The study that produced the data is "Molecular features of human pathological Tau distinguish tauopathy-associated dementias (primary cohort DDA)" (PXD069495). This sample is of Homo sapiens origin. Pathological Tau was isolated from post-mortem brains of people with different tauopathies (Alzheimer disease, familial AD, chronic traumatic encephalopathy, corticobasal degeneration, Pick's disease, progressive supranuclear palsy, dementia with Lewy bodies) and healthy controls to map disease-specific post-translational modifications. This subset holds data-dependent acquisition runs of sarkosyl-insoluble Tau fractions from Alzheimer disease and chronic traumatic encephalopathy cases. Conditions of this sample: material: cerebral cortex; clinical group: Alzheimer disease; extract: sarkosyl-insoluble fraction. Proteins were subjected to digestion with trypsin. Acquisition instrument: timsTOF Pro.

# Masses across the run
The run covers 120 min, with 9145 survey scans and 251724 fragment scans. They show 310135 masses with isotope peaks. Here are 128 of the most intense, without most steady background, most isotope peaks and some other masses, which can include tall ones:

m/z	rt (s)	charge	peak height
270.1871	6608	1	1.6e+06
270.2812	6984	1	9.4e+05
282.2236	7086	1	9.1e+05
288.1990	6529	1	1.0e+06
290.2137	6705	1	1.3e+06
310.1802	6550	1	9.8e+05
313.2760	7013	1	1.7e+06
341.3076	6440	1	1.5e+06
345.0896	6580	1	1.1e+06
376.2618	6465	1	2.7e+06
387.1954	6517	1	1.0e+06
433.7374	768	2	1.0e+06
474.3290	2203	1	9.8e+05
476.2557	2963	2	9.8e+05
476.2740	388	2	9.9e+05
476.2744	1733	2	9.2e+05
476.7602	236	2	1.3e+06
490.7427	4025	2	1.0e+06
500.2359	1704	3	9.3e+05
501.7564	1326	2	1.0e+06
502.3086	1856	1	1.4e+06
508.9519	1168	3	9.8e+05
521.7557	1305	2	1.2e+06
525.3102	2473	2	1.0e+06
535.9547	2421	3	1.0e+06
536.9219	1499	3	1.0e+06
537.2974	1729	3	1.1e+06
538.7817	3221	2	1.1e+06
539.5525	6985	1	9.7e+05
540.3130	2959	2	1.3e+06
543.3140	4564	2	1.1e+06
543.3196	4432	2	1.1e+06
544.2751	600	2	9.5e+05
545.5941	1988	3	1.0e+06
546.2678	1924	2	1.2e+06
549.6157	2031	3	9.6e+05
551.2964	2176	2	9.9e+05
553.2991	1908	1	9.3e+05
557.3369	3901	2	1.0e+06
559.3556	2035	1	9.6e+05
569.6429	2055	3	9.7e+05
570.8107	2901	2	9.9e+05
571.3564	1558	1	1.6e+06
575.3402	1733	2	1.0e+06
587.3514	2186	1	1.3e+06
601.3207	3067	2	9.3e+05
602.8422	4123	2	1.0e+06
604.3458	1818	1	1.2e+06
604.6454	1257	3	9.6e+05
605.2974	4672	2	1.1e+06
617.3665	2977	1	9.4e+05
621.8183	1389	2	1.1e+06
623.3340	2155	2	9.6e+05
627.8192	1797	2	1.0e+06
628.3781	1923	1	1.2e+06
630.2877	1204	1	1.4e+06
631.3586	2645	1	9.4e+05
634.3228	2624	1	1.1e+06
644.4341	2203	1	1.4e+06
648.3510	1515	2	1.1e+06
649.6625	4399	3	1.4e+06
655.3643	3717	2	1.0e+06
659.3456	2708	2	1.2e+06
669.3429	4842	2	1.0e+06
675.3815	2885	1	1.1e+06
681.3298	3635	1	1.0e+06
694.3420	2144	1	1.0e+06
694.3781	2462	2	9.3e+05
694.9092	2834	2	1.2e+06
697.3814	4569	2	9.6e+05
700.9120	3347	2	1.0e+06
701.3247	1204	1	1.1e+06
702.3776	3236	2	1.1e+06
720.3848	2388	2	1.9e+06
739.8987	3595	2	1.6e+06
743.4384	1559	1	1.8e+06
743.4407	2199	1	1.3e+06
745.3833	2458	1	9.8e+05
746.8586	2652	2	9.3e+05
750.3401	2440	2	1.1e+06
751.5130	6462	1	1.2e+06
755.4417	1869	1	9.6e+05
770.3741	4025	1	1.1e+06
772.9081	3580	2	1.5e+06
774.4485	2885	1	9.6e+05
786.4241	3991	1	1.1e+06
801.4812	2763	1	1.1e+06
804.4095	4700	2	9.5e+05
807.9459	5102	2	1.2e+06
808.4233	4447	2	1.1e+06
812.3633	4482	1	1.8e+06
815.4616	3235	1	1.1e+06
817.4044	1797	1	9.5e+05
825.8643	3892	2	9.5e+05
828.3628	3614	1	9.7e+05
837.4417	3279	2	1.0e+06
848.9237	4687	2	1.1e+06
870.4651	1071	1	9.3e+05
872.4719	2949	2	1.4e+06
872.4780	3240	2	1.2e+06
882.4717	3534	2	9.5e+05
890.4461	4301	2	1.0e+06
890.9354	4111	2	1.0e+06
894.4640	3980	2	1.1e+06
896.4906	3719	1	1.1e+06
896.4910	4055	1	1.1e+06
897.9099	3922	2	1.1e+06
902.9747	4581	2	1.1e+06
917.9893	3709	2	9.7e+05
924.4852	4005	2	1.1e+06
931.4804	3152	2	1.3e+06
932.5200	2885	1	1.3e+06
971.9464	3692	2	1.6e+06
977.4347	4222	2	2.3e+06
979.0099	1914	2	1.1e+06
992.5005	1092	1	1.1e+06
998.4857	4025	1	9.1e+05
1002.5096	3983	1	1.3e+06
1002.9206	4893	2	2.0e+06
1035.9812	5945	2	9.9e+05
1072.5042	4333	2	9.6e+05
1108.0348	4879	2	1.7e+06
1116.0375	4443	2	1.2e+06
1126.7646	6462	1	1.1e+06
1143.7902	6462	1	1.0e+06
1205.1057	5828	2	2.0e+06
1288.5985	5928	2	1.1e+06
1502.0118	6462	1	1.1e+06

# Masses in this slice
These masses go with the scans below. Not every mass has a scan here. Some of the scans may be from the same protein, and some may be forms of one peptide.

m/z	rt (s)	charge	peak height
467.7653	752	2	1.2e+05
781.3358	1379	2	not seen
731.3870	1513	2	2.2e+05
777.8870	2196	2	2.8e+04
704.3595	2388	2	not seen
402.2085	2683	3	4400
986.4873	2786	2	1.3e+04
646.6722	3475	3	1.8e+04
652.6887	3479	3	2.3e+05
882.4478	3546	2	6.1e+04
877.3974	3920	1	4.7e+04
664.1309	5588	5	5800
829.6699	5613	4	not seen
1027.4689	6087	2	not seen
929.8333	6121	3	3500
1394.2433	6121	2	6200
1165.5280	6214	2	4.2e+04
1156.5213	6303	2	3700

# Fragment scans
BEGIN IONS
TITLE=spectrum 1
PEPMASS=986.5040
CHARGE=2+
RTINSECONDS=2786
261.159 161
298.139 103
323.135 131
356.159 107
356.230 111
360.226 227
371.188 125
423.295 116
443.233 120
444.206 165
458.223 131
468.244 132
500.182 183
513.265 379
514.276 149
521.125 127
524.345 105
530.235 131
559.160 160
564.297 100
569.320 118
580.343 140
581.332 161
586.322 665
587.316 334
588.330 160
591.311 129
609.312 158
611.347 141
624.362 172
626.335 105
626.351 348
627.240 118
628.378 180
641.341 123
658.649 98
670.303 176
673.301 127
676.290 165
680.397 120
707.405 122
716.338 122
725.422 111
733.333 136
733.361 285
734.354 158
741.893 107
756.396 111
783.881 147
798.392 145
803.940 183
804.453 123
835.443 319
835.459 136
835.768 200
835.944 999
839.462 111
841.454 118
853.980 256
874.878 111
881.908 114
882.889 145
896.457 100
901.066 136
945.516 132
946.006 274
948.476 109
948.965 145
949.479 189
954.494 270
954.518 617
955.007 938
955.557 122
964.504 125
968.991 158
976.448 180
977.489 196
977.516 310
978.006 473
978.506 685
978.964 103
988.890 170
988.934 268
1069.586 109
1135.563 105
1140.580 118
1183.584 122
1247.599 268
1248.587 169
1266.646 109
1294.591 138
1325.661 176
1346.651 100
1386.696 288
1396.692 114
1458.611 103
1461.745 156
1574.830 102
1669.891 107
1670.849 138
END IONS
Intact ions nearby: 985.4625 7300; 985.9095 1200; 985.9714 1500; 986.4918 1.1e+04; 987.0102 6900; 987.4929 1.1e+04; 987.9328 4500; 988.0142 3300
Assignments:
mz,ion
261.159,y(2) +NK
360.226,y(3) +V
586.322,y(5) +PE
733.361,y(6) +M[Oxidation]
1247.599,y(11)
1346.651,y(12) +V
1669.891,y(15) +PIL
835.443,y(15)²⁺
513.265,b(5)
626.351,b(6) +L
725.422,b(7) +V
1140.580,b(11)
1386.696,b(13) +VM[Oxidation]
716.338,y(6)-NH3
707.405,b(7)-H2O
798.392,b(15)-NH3²⁺
977.489,precursor-H2O²⁺
978.006,precursor-NH3²⁺
423.295,internal PILV
978.506,precursor-NH3²⁺+i
Proposed sequence: SNTPILVDGKDVM[Oxidation]PEVNK (prob. 0.99)
From: Glucose-6-phosphate isomerase (GPI, P06744)

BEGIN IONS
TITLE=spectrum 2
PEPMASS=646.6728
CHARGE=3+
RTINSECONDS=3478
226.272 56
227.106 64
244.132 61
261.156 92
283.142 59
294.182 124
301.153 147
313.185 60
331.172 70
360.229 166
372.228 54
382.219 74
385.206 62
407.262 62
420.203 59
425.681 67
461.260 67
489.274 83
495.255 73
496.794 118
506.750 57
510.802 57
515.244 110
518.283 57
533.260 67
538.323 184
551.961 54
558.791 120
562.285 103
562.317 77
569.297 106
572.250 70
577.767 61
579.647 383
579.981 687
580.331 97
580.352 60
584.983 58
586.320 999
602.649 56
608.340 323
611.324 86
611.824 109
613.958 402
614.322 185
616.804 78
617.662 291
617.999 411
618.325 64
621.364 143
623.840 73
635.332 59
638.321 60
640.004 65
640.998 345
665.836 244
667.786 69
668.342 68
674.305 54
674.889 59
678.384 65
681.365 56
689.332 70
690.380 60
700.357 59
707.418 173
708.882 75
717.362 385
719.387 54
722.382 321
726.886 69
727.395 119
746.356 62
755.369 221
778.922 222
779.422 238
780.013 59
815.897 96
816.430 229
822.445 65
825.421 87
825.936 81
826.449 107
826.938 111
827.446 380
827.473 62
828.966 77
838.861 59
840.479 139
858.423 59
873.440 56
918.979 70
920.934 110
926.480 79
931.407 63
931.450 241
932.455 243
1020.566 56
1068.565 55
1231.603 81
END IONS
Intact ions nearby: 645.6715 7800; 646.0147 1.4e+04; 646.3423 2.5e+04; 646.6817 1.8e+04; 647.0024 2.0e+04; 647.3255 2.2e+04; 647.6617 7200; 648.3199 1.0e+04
Against scan 1, this peptide measures about 34.00 Da lighter. The peaks in common include scan 1's y(2), y(3) and y(5).
Assignments:
mz,ion
261.156,y(2) +NK
360.229,y(3) +V
489.274,y(4) +E
586.320,y(5) +P
717.362,y(6) +M
816.430,y(7) +V
931.450,y(8) +D
558.791,y(10)²⁺ +GK
1231.603,y(11) +D
665.836,y(12)²⁺ +V
722.382,y(13)²⁺ +L
778.922,y(14)²⁺ +I
827.446,y(15)²⁺ +P
579.647,y(16)³⁺ +T[Dehydrated]
617.662,y(17)³⁺ +N
495.255,b(5)
608.340,b(6) +L
707.418,b(7) +V
822.445,b(8) +D
611.324,b(12)²⁺
244.132,y(2)-NH3
569.297,y(5)-NH3
690.380,b(7)-NH3
668.342,b(13)-NH3²⁺
640.998,precursor-NH3³⁺
294.182,internal T[Dehydrated]PI
301.153,internal DGK
385.206,internal LVDG
538.323,internal PILVD
579.981,y(16)³⁺+i
611.824,b(12)²⁺+i
617.999,y(17)³⁺+i
779.422,y(14)²⁺+i
932.455,y(8)+i
Proposed sequence: SNT[Dehydrated]PILVDGKDVMPEVNK (prob. 0.50); alternatively S[Dehydrated]NTPILVDGKDVMPEVNK (prob. 0.40)
The site of the modification is ambiguous.
From: Glucose-6-phosphate isomerase (GPI, P06744)

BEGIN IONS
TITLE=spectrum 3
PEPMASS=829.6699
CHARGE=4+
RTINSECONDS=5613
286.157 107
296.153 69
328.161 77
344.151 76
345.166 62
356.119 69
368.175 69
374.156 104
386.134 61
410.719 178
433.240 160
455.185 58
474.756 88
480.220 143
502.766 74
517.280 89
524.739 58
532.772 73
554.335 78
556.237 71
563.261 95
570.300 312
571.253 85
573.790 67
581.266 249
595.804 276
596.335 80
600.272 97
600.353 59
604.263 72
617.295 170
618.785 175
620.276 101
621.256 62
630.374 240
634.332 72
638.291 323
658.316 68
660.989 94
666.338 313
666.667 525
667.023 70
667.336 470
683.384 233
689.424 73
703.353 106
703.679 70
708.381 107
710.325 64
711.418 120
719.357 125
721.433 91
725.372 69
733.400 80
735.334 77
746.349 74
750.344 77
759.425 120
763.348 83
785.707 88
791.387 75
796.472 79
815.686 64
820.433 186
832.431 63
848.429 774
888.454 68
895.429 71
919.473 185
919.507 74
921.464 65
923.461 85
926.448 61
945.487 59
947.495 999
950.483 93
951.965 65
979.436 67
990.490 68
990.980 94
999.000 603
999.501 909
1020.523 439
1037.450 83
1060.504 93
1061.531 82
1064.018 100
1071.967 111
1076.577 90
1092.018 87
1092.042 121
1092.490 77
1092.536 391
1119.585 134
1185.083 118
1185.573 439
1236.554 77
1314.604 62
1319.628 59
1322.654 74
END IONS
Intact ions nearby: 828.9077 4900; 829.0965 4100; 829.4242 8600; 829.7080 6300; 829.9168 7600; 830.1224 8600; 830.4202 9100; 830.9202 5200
Assignments:
mz,ion
433.240,y(4)
570.300,y(5) +H
683.384,y(6) +I
796.472,y(7) +L
950.483,y(17)²⁺
999.000,y(18)²⁺ +P
666.338,y(18)³⁺
1092.042,y(20)²⁺ +GE
1185.083,y(21)²⁺ +W
480.220,b(4)
581.266,b(5) +T
638.291,b(6) +G
735.334,b(7) +P
368.175,b(7)²⁺
848.429,b(8) +I
947.495,b(9) +V
595.804,b(11)²⁺ +WG
1319.628,b(12) +E
990.490,y(18)-NH3²⁺
563.261,b(5)-H2O
620.276,b(6)-H2O
621.256,b(6)-NH3
820.433,a(8)
666.667,y(18)³⁺+i
999.501,y(18)²⁺+i
Proposed sequence: VDHQTGPIVWGEPGTNGQHAFYQLIHQGTK (prob. 0.90)
From: Glucose-6-phosphate isomerase (GPI, P06744)

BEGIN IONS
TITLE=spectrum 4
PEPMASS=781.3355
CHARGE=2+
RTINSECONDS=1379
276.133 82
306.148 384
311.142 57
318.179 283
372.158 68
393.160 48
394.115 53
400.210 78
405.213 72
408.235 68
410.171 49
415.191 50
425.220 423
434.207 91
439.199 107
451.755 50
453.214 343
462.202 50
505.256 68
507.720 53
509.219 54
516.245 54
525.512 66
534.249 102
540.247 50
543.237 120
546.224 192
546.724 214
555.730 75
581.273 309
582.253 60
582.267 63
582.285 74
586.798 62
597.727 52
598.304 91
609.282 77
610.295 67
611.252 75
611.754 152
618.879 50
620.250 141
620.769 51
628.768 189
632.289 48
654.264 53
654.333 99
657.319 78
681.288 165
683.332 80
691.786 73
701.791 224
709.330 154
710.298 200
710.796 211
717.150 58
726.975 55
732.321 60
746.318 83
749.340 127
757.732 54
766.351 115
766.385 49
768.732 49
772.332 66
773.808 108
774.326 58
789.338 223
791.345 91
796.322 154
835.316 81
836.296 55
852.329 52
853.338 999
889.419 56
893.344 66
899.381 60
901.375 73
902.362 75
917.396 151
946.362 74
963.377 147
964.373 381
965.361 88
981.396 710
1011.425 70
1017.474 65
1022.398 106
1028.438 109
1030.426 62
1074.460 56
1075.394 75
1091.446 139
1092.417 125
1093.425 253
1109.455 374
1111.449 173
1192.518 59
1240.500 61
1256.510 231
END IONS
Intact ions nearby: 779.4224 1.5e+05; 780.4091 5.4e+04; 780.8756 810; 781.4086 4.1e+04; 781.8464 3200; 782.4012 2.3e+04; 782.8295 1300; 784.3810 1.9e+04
Assignments:
mz,ion
318.179,y(3) +NGK
405.213,y(4) +S
534.249,y(5) +E
681.288,y(6) +M[Oxidation]
796.322,y(7) +D
853.338,y(8) +G
981.396,y(9) +Q
1109.455,y(10) +Q
1256.510,y(11) +F
628.768,y(11)²⁺
710.298,y(12)²⁺ +Y
306.148,b(3) +AAY
453.214,b(4) +F
581.273,b(5) +Q
709.330,b(6) +Q
766.351,b(7) +G
516.245,y(5)-H2O
732.321,y(7)-CH4SO
789.338,y(8)-CH4SO
835.316,y(8)-H2O
917.396,y(9)-CH4SO
963.377,y(9)-H2O
964.373,y(9)-NH3
1091.446,y(10)-H2O
1092.417,y(10)-NH3
546.224,y(10)-H2O²⁺
546.724,y(10)-NH3²⁺
1192.518,y(11)-CH4SO
620.250,y(11)-NH3²⁺
701.791,y(12)-NH3²⁺
749.340,b(7)-NH3
425.220,a(4)
772.332,precursor-H2O²⁺
276.133,internal FQ
311.142,internal YF
439.199,internal YFQ
710.796,y(12)²⁺+i
Proposed sequence: AAYFQQGDM[Oxidation]ESNGK (prob. 0.99)
From: Glucose-6-phosphate isomerase (GPI, P06744)

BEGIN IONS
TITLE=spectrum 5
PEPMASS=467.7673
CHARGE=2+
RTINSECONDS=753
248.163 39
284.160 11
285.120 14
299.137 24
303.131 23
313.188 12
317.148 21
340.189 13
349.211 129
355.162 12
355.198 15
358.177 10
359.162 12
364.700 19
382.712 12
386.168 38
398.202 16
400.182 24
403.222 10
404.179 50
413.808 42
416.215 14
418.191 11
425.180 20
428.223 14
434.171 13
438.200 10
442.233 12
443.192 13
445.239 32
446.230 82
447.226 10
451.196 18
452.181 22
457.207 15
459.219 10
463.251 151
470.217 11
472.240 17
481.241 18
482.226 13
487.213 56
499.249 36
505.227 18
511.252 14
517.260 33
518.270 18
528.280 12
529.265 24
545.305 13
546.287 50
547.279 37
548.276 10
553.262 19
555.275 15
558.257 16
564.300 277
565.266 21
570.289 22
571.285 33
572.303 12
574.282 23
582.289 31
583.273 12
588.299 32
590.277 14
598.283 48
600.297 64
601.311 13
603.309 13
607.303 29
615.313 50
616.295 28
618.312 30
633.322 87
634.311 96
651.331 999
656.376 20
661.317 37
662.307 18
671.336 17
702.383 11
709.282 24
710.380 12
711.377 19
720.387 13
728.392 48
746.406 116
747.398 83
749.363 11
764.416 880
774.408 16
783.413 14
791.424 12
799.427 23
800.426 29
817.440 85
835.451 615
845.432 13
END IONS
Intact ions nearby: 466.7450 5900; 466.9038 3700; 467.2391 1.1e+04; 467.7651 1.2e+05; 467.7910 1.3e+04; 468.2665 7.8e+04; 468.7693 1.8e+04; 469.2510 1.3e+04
Assignments:
mz,ion
248.163,y(2) +TK
349.211,y(3) +T
463.251,y(4) +N
564.300,y(5) +T
651.331,y(6) +S
764.416,y(7) +L
382.712,y(7)²⁺
835.451,y(8) +A
445.239,y(4)-H2O
446.230,y(4)-NH3
546.287,y(5)-H2O
633.322,y(6)-H2O
634.311,y(6)-NH3
746.406,y(7)-H2O
817.440,y(8)-H2O
285.120,internal STN-H2O
299.137,internal TNT-H2O
303.131,internal STN
317.148,internal TNT
404.179,internal STNT
416.215,internal LSTN
418.191,internal TNTT
Proposed sequence: VALSTNTTK (prob. 0.99)
From: Glucose-6-phosphate isomerase (GPI, P06744)

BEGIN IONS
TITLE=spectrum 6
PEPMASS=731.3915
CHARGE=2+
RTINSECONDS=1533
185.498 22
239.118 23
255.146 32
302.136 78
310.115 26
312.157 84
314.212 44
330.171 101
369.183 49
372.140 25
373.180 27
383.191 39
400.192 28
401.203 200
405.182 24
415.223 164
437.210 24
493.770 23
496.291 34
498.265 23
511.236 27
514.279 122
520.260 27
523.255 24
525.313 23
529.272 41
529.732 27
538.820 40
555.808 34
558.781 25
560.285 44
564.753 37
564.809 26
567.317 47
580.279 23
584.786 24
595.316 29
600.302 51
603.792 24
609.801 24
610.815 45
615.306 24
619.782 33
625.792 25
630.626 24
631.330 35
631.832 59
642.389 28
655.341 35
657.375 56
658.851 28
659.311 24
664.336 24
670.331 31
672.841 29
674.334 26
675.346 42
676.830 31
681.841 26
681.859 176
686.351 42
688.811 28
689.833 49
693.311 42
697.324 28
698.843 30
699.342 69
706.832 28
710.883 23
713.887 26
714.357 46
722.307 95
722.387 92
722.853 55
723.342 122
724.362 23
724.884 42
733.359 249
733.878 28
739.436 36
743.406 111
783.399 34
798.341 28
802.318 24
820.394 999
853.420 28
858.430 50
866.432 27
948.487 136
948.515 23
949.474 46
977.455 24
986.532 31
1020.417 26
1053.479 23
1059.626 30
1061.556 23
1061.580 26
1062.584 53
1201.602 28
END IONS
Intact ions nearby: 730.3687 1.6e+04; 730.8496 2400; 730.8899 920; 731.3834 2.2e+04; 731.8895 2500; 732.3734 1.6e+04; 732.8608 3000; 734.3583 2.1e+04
Assignments:
mz,ion
560.285,y(6)
723.342,y(7) +Y
820.394,y(8) +P
948.487,y(9) +K
1061.580,y(10) +L
631.330,y(12)²⁺ +EA
681.859,y(13)²⁺ +T
330.171,b(3) +VTE
401.203,b(4) +A
514.279,b(5) +L
642.389,b(6) +K
739.436,b(7) +P
255.146,y(2)-NH3
369.183,y(4)-NH3
672.841,y(13)-H2O²⁺
312.157,b(3)-H2O
383.191,b(4)-H2O
558.781,b(11)-NH3²⁺
722.387,precursor-H2O²⁺
302.136,internal TEA
Proposed sequence: VTEALKPYSSGGPR (prob. 0.99)
From: Glucose-6-phosphate isomerase (GPI, P06744)

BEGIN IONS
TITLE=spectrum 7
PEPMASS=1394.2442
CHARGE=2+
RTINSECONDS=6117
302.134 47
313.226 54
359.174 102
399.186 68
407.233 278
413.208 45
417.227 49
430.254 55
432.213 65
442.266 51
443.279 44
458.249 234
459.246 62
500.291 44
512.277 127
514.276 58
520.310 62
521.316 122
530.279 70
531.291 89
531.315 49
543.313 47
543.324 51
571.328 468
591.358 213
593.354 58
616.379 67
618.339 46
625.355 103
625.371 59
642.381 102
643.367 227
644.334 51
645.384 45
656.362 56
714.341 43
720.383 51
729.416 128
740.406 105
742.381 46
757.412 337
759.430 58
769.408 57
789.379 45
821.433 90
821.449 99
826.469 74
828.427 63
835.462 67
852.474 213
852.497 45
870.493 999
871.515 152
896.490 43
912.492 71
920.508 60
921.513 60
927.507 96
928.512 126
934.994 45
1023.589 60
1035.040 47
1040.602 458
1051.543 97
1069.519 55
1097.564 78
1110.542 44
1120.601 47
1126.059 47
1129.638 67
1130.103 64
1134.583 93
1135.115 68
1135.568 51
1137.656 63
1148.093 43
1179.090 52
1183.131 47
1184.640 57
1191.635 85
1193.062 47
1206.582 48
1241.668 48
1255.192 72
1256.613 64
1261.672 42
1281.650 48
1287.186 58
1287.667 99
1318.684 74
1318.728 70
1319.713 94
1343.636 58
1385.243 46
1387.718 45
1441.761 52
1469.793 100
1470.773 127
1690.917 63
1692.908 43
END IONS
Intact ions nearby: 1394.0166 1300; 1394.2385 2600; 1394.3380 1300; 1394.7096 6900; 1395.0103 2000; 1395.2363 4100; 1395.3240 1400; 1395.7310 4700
Assignments:
mz,ion
407.233,y(3) +KPY
520.310,y(4) +L
591.358,y(5) +A
720.383,y(6) +E
821.433,y(7) +T
920.508,y(8) +V
1051.543,y(9) +M
1261.672,y(11) +PL
1318.728,y(12) +G
1287.186,y(25)²⁺
530.279,b(5)
643.367,b(6) +I
757.412,b(7) +N
870.493,b(8) +I
927.507,b(9) +G
1040.602,b(10) +I
1241.668,b(13) +GGS
1469.793,b(15) +DL
1255.192,b(25)²⁺
1120.601,y(22)-H2O²⁺
413.208,b(4)-H2O
512.277,b(5)-H2O
625.355,b(6)-H2O
852.474,b(8)-H2O
1023.589,b(10)-NH3
729.416,a(7)
1385.243,precursor-H2O²⁺
302.134,internal TEA
313.226,internal ALK
442.266,internal EALK
921.513,y(8)+i
Proposed sequence: TITDVINIGIGGSDLGPLMVTEALKPY (prob. 0.99)
From: Glucose-6-phosphate isomerase (GPI, P06744)

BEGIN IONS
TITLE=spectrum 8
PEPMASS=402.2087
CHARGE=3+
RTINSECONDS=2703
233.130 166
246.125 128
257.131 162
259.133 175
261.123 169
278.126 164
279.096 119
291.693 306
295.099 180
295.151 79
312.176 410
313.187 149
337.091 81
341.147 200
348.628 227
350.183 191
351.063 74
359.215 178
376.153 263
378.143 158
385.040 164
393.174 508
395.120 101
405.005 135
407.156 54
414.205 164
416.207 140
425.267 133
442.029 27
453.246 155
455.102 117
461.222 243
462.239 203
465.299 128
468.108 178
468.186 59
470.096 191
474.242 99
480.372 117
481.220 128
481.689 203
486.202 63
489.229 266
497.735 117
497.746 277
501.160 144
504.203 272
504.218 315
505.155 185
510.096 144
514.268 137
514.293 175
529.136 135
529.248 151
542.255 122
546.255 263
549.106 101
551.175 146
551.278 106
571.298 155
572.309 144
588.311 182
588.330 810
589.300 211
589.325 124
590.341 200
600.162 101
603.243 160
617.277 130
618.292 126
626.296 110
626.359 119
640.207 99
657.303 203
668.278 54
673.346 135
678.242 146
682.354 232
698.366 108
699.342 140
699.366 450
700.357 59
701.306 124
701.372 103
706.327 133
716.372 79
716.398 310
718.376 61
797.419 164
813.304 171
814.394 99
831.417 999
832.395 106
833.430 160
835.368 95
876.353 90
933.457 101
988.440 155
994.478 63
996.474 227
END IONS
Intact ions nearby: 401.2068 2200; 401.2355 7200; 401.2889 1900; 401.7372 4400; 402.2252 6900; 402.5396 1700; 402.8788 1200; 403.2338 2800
Assignments:
mz,ion
312.176,y(2) +HR
425.267,y(3) +L
588.330,y(4) +Y
716.372,y(5) +Q
831.417,y(6) +D
416.207,y(6)²⁺
994.478,y(7) +Y
497.746,y(7)²⁺
489.229,b(4)
295.151,y(2)-NH3
571.298,y(4)-NH3
699.366,y(5)-NH3
350.183,y(5)-NH3²⁺
814.394,y(6)-NH3
376.153,internal PYD
407.156,internal YDQ
Proposed sequence: LPYDQYLHR (prob. 0.99)
From: Glucose-6-phosphate isomerase (GPI, P06744)

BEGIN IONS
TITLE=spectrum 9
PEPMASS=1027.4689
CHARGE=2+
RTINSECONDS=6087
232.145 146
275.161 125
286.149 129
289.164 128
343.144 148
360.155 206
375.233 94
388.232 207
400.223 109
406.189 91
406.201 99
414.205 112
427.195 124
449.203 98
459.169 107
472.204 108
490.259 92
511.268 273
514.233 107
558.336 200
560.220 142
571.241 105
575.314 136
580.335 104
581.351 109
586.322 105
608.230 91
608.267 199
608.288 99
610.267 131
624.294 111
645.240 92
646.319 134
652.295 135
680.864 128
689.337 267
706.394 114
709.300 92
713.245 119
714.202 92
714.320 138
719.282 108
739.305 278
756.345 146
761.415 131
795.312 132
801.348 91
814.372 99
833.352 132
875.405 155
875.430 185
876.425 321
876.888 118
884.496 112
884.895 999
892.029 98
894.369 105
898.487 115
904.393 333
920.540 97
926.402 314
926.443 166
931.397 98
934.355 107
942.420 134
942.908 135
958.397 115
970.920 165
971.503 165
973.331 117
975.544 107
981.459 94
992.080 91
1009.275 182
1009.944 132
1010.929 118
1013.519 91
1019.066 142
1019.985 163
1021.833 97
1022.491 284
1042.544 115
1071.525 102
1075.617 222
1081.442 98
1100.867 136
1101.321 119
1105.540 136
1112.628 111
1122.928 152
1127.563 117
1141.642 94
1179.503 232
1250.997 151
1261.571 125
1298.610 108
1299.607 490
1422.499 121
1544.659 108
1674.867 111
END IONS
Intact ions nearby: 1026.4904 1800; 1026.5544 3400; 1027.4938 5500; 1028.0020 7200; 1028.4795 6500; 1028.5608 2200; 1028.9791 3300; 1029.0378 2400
Assignments:
mz,ion
232.145,y(2) +GR
289.164,y(3) +G
388.232,y(4) +V
689.337,y(6) +DW
875.405,y(7) +W
1022.491,y(8) +F
1298.610,y(10) +FE
884.895,y(14)²⁺
942.420,y(15)²⁺ +D
756.345,b(7)
1179.503,b(10) +FEF
608.267,b(6)-NH3
739.305,b(7)-NH3
610.267,internal FEFW
Proposed sequence: GIDPQNMFEFWDWVGGR (prob. 0.99)
From: Glucose-6-phosphate isomerase (GPI, P06744)

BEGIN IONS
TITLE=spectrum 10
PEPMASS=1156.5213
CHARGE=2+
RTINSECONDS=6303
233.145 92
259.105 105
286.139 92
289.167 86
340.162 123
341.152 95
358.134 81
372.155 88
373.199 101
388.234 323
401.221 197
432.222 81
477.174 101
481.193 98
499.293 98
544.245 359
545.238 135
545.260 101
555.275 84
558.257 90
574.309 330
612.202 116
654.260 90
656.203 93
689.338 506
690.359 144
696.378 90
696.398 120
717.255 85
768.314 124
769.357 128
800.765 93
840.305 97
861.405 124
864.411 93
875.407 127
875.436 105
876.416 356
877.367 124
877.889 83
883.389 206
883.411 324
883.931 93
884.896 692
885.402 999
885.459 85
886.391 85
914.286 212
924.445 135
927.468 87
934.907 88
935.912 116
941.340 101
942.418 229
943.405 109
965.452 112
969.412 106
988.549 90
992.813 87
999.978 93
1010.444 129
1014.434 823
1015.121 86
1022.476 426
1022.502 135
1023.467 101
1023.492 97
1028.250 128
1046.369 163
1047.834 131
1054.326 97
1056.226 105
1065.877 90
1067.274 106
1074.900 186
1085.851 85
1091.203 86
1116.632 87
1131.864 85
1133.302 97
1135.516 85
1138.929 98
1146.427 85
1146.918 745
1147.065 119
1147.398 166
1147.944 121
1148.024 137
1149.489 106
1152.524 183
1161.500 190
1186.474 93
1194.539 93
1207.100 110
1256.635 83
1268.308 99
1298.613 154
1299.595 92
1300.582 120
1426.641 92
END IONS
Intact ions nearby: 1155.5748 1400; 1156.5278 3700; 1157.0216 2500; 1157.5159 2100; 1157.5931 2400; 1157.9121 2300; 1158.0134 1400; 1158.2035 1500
Compared with scan 9, the neutral mass is about 258.10 Da heavier. Shared peaks include that scan's y(3), y(4), y(6), y(7), y(8), y(10), y(14)²⁺ and y(15)²⁺. Shifted by that mass: that scan's b(7) to 1014.434 (b(9) here).
Assignments:
mz,ion
289.167,y(3) +GGR
388.234,y(4) +V
574.309,y(5) +W
689.338,y(6) +D
875.407,y(7) +W
1022.476,y(8) +F
1298.613,y(10) +FE
884.896,y(14)²⁺
942.418,y(15)²⁺ +D
259.105,b(2) +[Glu->pyro-Glu]-EF
544.245,b(5) +GID
769.357,b(7) +PQ
883.389,b(8) +N
1014.434,b(9) +M
1161.500,b(10) +F
1148.024,precursor-NH3²⁺
286.139,internal GID
340.162,internal PQN
885.402,y(14)²⁺+i
Proposed sequence: [Glu->pyro-Glu]-EFGIDPQNMFEFWDWVGGR (prob. 0.75)
From: Glucose-6-phosphate isomerase (GPI, P06744), if the peptide is right

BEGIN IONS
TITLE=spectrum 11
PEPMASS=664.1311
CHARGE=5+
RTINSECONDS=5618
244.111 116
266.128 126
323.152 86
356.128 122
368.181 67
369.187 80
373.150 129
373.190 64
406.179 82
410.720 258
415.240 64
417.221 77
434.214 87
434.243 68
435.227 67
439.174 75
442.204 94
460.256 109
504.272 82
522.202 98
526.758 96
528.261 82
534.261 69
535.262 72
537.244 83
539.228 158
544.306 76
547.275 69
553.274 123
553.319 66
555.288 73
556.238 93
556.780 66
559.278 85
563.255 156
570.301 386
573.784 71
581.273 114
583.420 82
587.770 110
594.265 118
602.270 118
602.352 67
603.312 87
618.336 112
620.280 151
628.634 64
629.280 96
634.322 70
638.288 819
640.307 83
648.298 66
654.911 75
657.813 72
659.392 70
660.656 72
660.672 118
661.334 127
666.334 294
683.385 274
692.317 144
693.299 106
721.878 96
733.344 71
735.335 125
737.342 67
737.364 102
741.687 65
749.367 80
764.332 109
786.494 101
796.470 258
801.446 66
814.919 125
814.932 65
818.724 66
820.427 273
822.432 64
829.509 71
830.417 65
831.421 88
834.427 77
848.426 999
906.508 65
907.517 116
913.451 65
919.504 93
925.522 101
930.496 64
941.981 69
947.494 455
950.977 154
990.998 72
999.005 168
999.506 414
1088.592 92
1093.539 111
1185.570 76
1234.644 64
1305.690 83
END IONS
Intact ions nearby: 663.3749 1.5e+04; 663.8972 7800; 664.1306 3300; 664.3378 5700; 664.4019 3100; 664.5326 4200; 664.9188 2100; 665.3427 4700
Compared with scan 3, this peptide measures about 0.97 Da heavier. Recurring here: that scan's b(6), b(7), b(7)²⁺, b(8), b(9), y(5), y(6) and y(7). Moved by the same mass, divided by the ion's charge: that scan's y(17)²⁺ to 950.977, y(18)²⁺ to 999.506, y(21)²⁺ to 1185.570.
Assignments:
mz,ion
570.301,y(5)
683.385,y(6) +I
796.470,y(7) +L
544.306,y(9)²⁺ +YQ
1234.644,y(10) +F
1305.690,y(11) +A
721.878,y(12)²⁺ +H
950.977,y(17)²⁺
634.322,y(17)³⁺
999.506,y(18)²⁺ +P
1185.570,y(21)²⁺ +WGE
581.273,b(5)
638.288,b(6) +G
735.335,b(7) +P
368.181,b(7)²⁺
848.426,b(8) +I
947.494,b(9) +V
737.364,b(14)²⁺
553.274,y(5)-NH3
906.508,y(8)-H2O
907.517,y(8)-NH3
913.451,y(16)-H2O²⁺
941.981,y(17)-H2O²⁺
990.998,y(18)-NH3²⁺
563.255,b(5)-H2O
620.280,b(6)-H2O
830.417,b(8)-H2O
919.504,a(9)
244.111,internal WG
373.150,internal WGE
553.319,internal PIVWG
556.238,internal PGTN[Deamidated]GQ
Proposed sequence: VDHQTGPIVWGEPGTN[Deamidated]GQHAFYQLIHQGTK (prob. 0.55); alternatively VDHQTGPIVWGEPGTNGQ[Deamidated]HAFYQLIHQGTK (prob. 0.35)
The site of the modification is ambiguous.
From: Glucose-6-phosphate isomerase (GPI, P06744)

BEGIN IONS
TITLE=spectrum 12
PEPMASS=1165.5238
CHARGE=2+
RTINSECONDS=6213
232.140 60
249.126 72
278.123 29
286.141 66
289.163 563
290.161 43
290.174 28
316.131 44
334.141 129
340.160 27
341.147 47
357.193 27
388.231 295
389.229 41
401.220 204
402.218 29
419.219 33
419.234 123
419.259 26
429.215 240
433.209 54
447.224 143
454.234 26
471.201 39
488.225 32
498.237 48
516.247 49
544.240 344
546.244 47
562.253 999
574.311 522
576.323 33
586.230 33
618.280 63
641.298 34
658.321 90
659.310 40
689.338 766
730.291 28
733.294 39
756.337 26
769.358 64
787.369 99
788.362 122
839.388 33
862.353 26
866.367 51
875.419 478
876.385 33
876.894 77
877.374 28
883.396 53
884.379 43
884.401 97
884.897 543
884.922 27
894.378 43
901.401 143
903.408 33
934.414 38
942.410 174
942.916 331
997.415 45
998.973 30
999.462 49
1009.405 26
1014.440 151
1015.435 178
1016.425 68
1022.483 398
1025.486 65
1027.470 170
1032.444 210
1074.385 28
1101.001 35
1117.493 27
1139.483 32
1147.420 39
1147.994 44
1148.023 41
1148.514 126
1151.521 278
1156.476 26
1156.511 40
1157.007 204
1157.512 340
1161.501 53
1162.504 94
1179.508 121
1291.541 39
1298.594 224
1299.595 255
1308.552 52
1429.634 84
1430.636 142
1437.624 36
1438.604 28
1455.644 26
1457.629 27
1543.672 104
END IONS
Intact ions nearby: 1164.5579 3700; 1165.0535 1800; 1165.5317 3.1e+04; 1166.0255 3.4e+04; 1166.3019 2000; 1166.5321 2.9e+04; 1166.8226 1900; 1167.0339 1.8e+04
Relative to scan 9, this peptide measures about 276.11 Da heavier. The peaks in common include that scan's y(3), y(4), y(6), y(7), y(8), y(10), y(14)²⁺ and y(15)²⁺. Moved by the same mass: scan 9's b(7) to 1032.444 (b(9) here), b(10) to 1455.644 (b(12) here).
Assignments:
mz,ion
232.140,y(2) +GR
289.163,y(3) +G
388.231,y(4) +V
574.311,y(5) +W
689.338,y(6) +D
875.419,y(7) +W
1022.483,y(8) +F
1151.521,y(9) +E
1298.594,y(10) +F
1429.634,y(11) +M
1543.672,y(12) +N
884.897,y(14)²⁺ +PQ
942.410,y(15)²⁺ +D
998.973,y(16)²⁺ +I
1027.470,y(17)²⁺ +G
1101.001,y(18)²⁺ +F
334.141,b(3) +EFG
447.224,b(4) +I
562.253,b(5) +D
659.310,b(6) +P
787.369,b(7) +Q
901.401,b(8) +N
1032.444,b(9) +M
1179.508,b(10) +F
1308.552,b(11) +E
1455.644,b(12) +F
876.385,y(14)-NH3²⁺
316.131,b(3)-H2O
429.215,b(4)-H2O
544.240,b(5)-H2O
641.298,b(6)-H2O
769.358,b(7)-H2O
883.396,b(8)-H2O
884.379,b(8)-NH3
1014.440,b(9)-H2O
1015.435,b(9)-NH3
1161.501,b(10)-H2O
1162.504,b(10)-NH3
1291.541,b(11)-NH3
1437.624,b(12)-H2O
1438.604,b(12)-NH3
249.126,a(2)
1156.511,precursor-H2O²⁺
1157.007,precursor-NH3²⁺
286.141,internal GID
340.160,internal PQN
341.147,internal DPQ
433.209,internal FGID
471.201,internal PQNM
942.916,y(15)²⁺+i
1157.512,precursor-NH3²⁺+i
1299.595,y(10)+i
1430.636,y(11)+i
Proposed sequence: EFGIDPQNMFEFWDWVGGR (prob. 0.99)
From: Glucose-6-phosphate isomerase (GPI, P06744)

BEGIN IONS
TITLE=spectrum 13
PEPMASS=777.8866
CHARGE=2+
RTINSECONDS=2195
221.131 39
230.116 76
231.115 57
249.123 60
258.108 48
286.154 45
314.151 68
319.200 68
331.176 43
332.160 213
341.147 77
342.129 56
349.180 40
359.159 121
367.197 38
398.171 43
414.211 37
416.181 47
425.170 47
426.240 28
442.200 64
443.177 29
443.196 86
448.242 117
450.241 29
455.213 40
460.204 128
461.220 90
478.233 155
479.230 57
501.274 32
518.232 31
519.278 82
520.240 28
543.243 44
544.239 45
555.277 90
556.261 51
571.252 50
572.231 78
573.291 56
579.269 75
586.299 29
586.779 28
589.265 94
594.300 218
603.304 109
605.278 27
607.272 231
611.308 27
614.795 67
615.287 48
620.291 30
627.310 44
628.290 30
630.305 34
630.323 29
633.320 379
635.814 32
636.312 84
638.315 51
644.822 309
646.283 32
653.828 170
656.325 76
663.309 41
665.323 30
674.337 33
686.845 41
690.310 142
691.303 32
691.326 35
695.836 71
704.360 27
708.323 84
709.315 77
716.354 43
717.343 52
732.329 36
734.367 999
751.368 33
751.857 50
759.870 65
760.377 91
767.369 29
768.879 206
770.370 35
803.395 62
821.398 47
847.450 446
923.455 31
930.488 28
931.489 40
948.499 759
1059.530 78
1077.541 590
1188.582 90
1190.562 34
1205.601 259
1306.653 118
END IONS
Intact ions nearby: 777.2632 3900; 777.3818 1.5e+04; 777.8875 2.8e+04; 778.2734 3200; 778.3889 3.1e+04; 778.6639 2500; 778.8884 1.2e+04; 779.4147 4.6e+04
Assignments:
mz,ion
319.200,y(3) +TAK
448.242,y(4) +E
519.278,y(5) +A
633.320,y(6) +N
734.367,y(7) +T
847.450,y(8) +I
948.499,y(9) +T
1077.541,y(10) +E
1205.601,y(11) +Q
603.304,y(11)²⁺
1306.653,y(12) +T
653.828,y(12)²⁺
249.123,b(2) +FT
478.233,b(4) +TQ
607.272,b(5) +E
708.323,b(6) +T
821.398,b(7) +I
716.354,y(7)-H2O
717.343,y(7)-NH3
930.488,y(9)-H2O
1059.530,y(10)-H2O
1188.582,y(11)-NH3
594.300,y(11)-H2O²⁺
644.822,y(12)-H2O²⁺
695.836,y(13)-NH3²⁺
231.115,b(2)-H2O
332.160,b(3)-H2O
589.265,b(5)-H2O
690.310,b(6)-H2O
803.395,b(7)-H2O
221.131,a(2)
768.879,precursor-H2O²⁺
230.116,internal TQ
258.108,internal QE
341.147,internal TQE-H2O
359.159,internal TQE
460.204,internal TTQE
Proposed sequence: FTTQETITNAETAK (prob. 0.99)
From: Glucose-6-phosphate isomerase (GPI, P06744)

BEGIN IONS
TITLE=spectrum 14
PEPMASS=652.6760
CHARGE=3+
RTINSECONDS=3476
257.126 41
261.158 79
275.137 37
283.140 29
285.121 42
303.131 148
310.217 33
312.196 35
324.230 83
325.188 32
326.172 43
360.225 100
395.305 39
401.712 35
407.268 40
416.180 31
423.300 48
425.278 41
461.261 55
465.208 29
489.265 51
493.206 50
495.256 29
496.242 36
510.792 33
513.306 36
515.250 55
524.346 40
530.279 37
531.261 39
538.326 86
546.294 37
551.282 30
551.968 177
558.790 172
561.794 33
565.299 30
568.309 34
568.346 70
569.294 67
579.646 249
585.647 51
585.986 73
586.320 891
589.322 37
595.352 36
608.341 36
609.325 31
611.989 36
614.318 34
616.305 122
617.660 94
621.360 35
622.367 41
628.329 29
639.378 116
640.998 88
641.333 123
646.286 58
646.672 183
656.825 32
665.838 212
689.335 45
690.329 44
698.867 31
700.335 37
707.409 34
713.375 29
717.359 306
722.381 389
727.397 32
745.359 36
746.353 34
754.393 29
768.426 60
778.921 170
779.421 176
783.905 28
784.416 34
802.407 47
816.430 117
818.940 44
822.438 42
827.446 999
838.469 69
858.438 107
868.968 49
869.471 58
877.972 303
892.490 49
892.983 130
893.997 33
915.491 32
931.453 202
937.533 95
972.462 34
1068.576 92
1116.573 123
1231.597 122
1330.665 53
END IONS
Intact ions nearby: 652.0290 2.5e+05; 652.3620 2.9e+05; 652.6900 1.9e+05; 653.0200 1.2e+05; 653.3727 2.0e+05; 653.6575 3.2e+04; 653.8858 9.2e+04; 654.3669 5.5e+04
Compared with scan 1, the neutral mass is about 15.99 Da lighter. The peaks in common include that scan's y(2), y(3) and y(5). Shifted by that mass, divided by the ion's charge: scan 1's y(6) to 717.359, y(11) to 1231.597, y(12) to 1330.665, y(15)²⁺ to 827.446.
Assignments:
mz,ion
261.158,y(2) +NK
360.225,y(3) +V
489.265,y(4) +E
586.320,y(5) +P
717.359,y(6) +M
816.430,y(7) +V
931.453,y(8) +D
530.279,y(9)²⁺ +K
1116.573,y(10) +G
558.790,y(10)²⁺
1231.597,y(11) +D
616.305,y(11)²⁺
1330.665,y(12) +V
665.838,y(12)²⁺
722.381,y(13)²⁺ +L
778.921,y(14)²⁺ +I
827.446,y(15)²⁺ +P
551.968,y(15)³⁺
877.972,y(16)²⁺ +T
585.647,y(16)³⁺
303.131,b(3) +SNT
568.309,y(5)-H2O
569.294,y(5)-NH3
700.335,y(6)-NH3
656.825,y(12)-H2O²⁺
713.375,y(13)-H2O²⁺
818.940,y(15)-NH3²⁺
868.968,y(16)-H2O²⁺
285.121,b(3)-H2O
495.256,b(5)-H2O
496.242,b(5)-NH3
608.341,b(6)-H2O
609.325,b(6)-NH3
707.409,b(7)-H2O
822.438,b(8)-H2O
561.794,b(11)-H2O²⁺
275.137,a(3)
646.672,precursor-H2O³⁺
324.230,internal PIL
326.172,internal PEV
416.180,internal DGKD
423.300,internal PILV
425.278,internal TPIL
538.326,internal PILVD
585.986,y(16)³⁺+i
779.421,y(14)²⁺+i
869.471,y(16)-H2O²⁺+i
Proposed sequence: SNTPILVDGKDVMPEVNK (prob. 0.99)
From: Glucose-6-phosphate isomerase (GPI, P06744)

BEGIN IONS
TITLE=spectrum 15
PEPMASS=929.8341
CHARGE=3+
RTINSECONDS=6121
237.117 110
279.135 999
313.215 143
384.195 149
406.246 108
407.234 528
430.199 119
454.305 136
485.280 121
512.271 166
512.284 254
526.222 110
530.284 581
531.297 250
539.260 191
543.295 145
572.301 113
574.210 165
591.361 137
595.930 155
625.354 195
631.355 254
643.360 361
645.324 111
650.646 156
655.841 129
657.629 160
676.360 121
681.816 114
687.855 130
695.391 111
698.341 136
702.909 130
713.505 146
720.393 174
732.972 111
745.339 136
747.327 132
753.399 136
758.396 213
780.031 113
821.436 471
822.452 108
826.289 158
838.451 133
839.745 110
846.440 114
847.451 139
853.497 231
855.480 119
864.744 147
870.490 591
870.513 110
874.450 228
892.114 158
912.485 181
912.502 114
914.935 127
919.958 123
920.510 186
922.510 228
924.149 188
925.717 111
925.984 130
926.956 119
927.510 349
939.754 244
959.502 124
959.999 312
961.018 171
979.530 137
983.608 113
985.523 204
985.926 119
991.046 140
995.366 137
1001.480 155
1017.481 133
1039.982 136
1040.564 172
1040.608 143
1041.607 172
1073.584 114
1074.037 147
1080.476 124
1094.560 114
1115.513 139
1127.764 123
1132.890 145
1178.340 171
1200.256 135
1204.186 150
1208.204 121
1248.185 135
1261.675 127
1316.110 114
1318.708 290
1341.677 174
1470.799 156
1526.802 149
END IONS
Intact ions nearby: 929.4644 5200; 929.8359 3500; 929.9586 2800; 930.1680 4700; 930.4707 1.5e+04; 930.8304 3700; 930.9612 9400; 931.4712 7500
Same neutral mass as scan 7, at another charge and at about the same time. The peaks in common include that scan's b(10), y(3), y(5), y(6), y(7), y(8), y(11) and y(12).
Assignments:
mz,ion
279.135,y(2) +PY
407.234,y(3) +K
591.361,y(5) +AL
720.393,y(6) +E
821.436,y(7) +T
920.510,y(8) +V
1261.675,y(11) +PLM
631.355,y(11)²⁺
1318.708,y(12) +G
874.450,y(17)²⁺
959.502,y(19)²⁺ +GI
530.284,b(5)
643.360,b(6) +I
870.490,b(8) +NI
927.510,b(9) +G
1040.608,b(10) +I
1526.802,b(16)
512.271,b(5)-H2O
625.354,b(6)-H2O
924.149,precursor-NH3³⁺
1041.607,b(10)+i
Proposed sequence: TITDVINIGIGGSDLGPLMVTEALKPY (prob. 0.99)
From: Glucose-6-phosphate isomerase (GPI, P06744)

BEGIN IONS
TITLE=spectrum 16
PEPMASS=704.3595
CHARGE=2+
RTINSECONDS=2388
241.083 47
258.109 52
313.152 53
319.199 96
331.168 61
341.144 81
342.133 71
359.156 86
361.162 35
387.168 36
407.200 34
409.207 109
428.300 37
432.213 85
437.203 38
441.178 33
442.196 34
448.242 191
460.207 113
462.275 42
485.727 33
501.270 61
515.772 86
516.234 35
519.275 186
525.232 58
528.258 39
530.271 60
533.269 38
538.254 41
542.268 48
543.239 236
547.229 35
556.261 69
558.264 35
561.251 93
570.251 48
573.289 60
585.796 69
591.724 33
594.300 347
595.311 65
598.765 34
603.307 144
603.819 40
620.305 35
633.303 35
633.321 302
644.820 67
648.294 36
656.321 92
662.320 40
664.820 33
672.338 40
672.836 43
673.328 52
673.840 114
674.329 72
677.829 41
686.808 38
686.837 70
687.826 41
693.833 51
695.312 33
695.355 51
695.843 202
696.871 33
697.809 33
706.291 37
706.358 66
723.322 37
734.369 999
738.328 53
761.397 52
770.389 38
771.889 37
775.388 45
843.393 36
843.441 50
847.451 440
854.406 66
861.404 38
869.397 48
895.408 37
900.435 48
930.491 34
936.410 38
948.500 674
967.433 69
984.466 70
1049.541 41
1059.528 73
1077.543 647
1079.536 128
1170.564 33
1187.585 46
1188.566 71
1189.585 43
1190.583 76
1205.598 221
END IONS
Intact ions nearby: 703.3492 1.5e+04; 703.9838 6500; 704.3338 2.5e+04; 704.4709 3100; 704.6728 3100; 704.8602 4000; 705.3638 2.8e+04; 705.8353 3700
Relative to scan 13, this peptide measures about 147.05 Da lighter. Shared peaks include that scan's y(5), y(6), y(7), y(8), y(9), y(10), y(11) and y(11)²⁺. Moved by the same mass: scan 13's b(5) to 460.207 (b(4) here), b(7) to 674.329 (b(6) here).
Assignments:
mz,ion
319.199,y(3) +TAK
448.242,y(4) +E
519.275,y(5) +A
633.321,y(6) +N
734.369,y(7) +T
847.451,y(8) +I
948.500,y(9) +T
1077.543,y(10) +E
1205.598,y(11) +Q
603.307,y(11)²⁺
460.207,b(4)
561.251,b(5) +T
674.329,b(6) +I
775.388,b(7) +T
501.270,y(5)-H2O
930.491,y(9)-H2O
1059.528,y(10)-H2O
530.271,y(10)-H2O²⁺
1187.585,y(11)-H2O
1188.566,y(11)-NH3
594.300,y(11)-H2O²⁺
644.820,y(12)-H2O²⁺
313.152,b(3)-H2O
442.196,b(4)-H2O
543.239,b(5)-H2O
656.321,b(6)-H2O
695.355,precursor-H2O²⁺
695.843,precursor-NH3²⁺
258.109,internal QE
341.144,internal TQE-H2O
359.156,internal TQE
Proposed sequence: TTQETITNAETAK (prob. 0.99)
From: Glucose-6-phosphate isomerase (GPI, P06744)

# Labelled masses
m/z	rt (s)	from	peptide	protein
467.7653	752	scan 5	VALSTNTTK	GPI
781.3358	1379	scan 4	AAYFQQGDM[Oxidation]ESNGK	GPI
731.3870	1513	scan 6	VTEALKPYSSGGPR	GPI
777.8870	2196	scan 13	FTTQETITNAETAK	GPI
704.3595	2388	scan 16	TTQETITNAETAK	GPI
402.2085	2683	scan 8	LPYDQYLHR	GPI
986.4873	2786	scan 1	SNTPILVDGKDVM[Oxidation]PEVNK	GPI
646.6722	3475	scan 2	SNT[Dehydrated]PILVDGKDVMPEVNK (site uncertain)	GPI
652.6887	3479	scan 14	SNTPILVDGKDVMPEVNK	GPI
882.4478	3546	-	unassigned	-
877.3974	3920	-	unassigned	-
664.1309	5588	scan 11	VDHQTGPIVWGEPGTN[Deamidated]GQHAFYQLIHQGTK (site uncertain)	GPI
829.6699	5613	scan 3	VDHQTGPIVWGEPGTNGQHAFYQLIHQGTK	GPI
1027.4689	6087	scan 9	GIDPQNMFEFWDWVGGR	GPI
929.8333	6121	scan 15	TITDVINIGIGGSDLGPLMVTEALKPY	GPI
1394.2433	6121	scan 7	TITDVINIGIGGSDLGPLMVTEALKPY	GPI
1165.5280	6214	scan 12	EFGIDPQNMFEFWDWVGGR	GPI
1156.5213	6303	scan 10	[Glu->pyro-Glu]-EFGIDPQNMFEFWDWVGGR (uncertain)	GPI, if the peptide is right

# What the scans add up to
- Scans 1, 2, 3, 4, 5, 6, 7, 8, 9, 11, 12, 13, 14, 15 and 16: 11 peptides of Glucose-6-phosphate isomerase (GPI, P06744). These scans cover residues 107-124, 148-180, 213-226, 244-252, 255-273, 339-347, 349-362 and 371-400 of its 558 residues. Scan 10 may belong here too.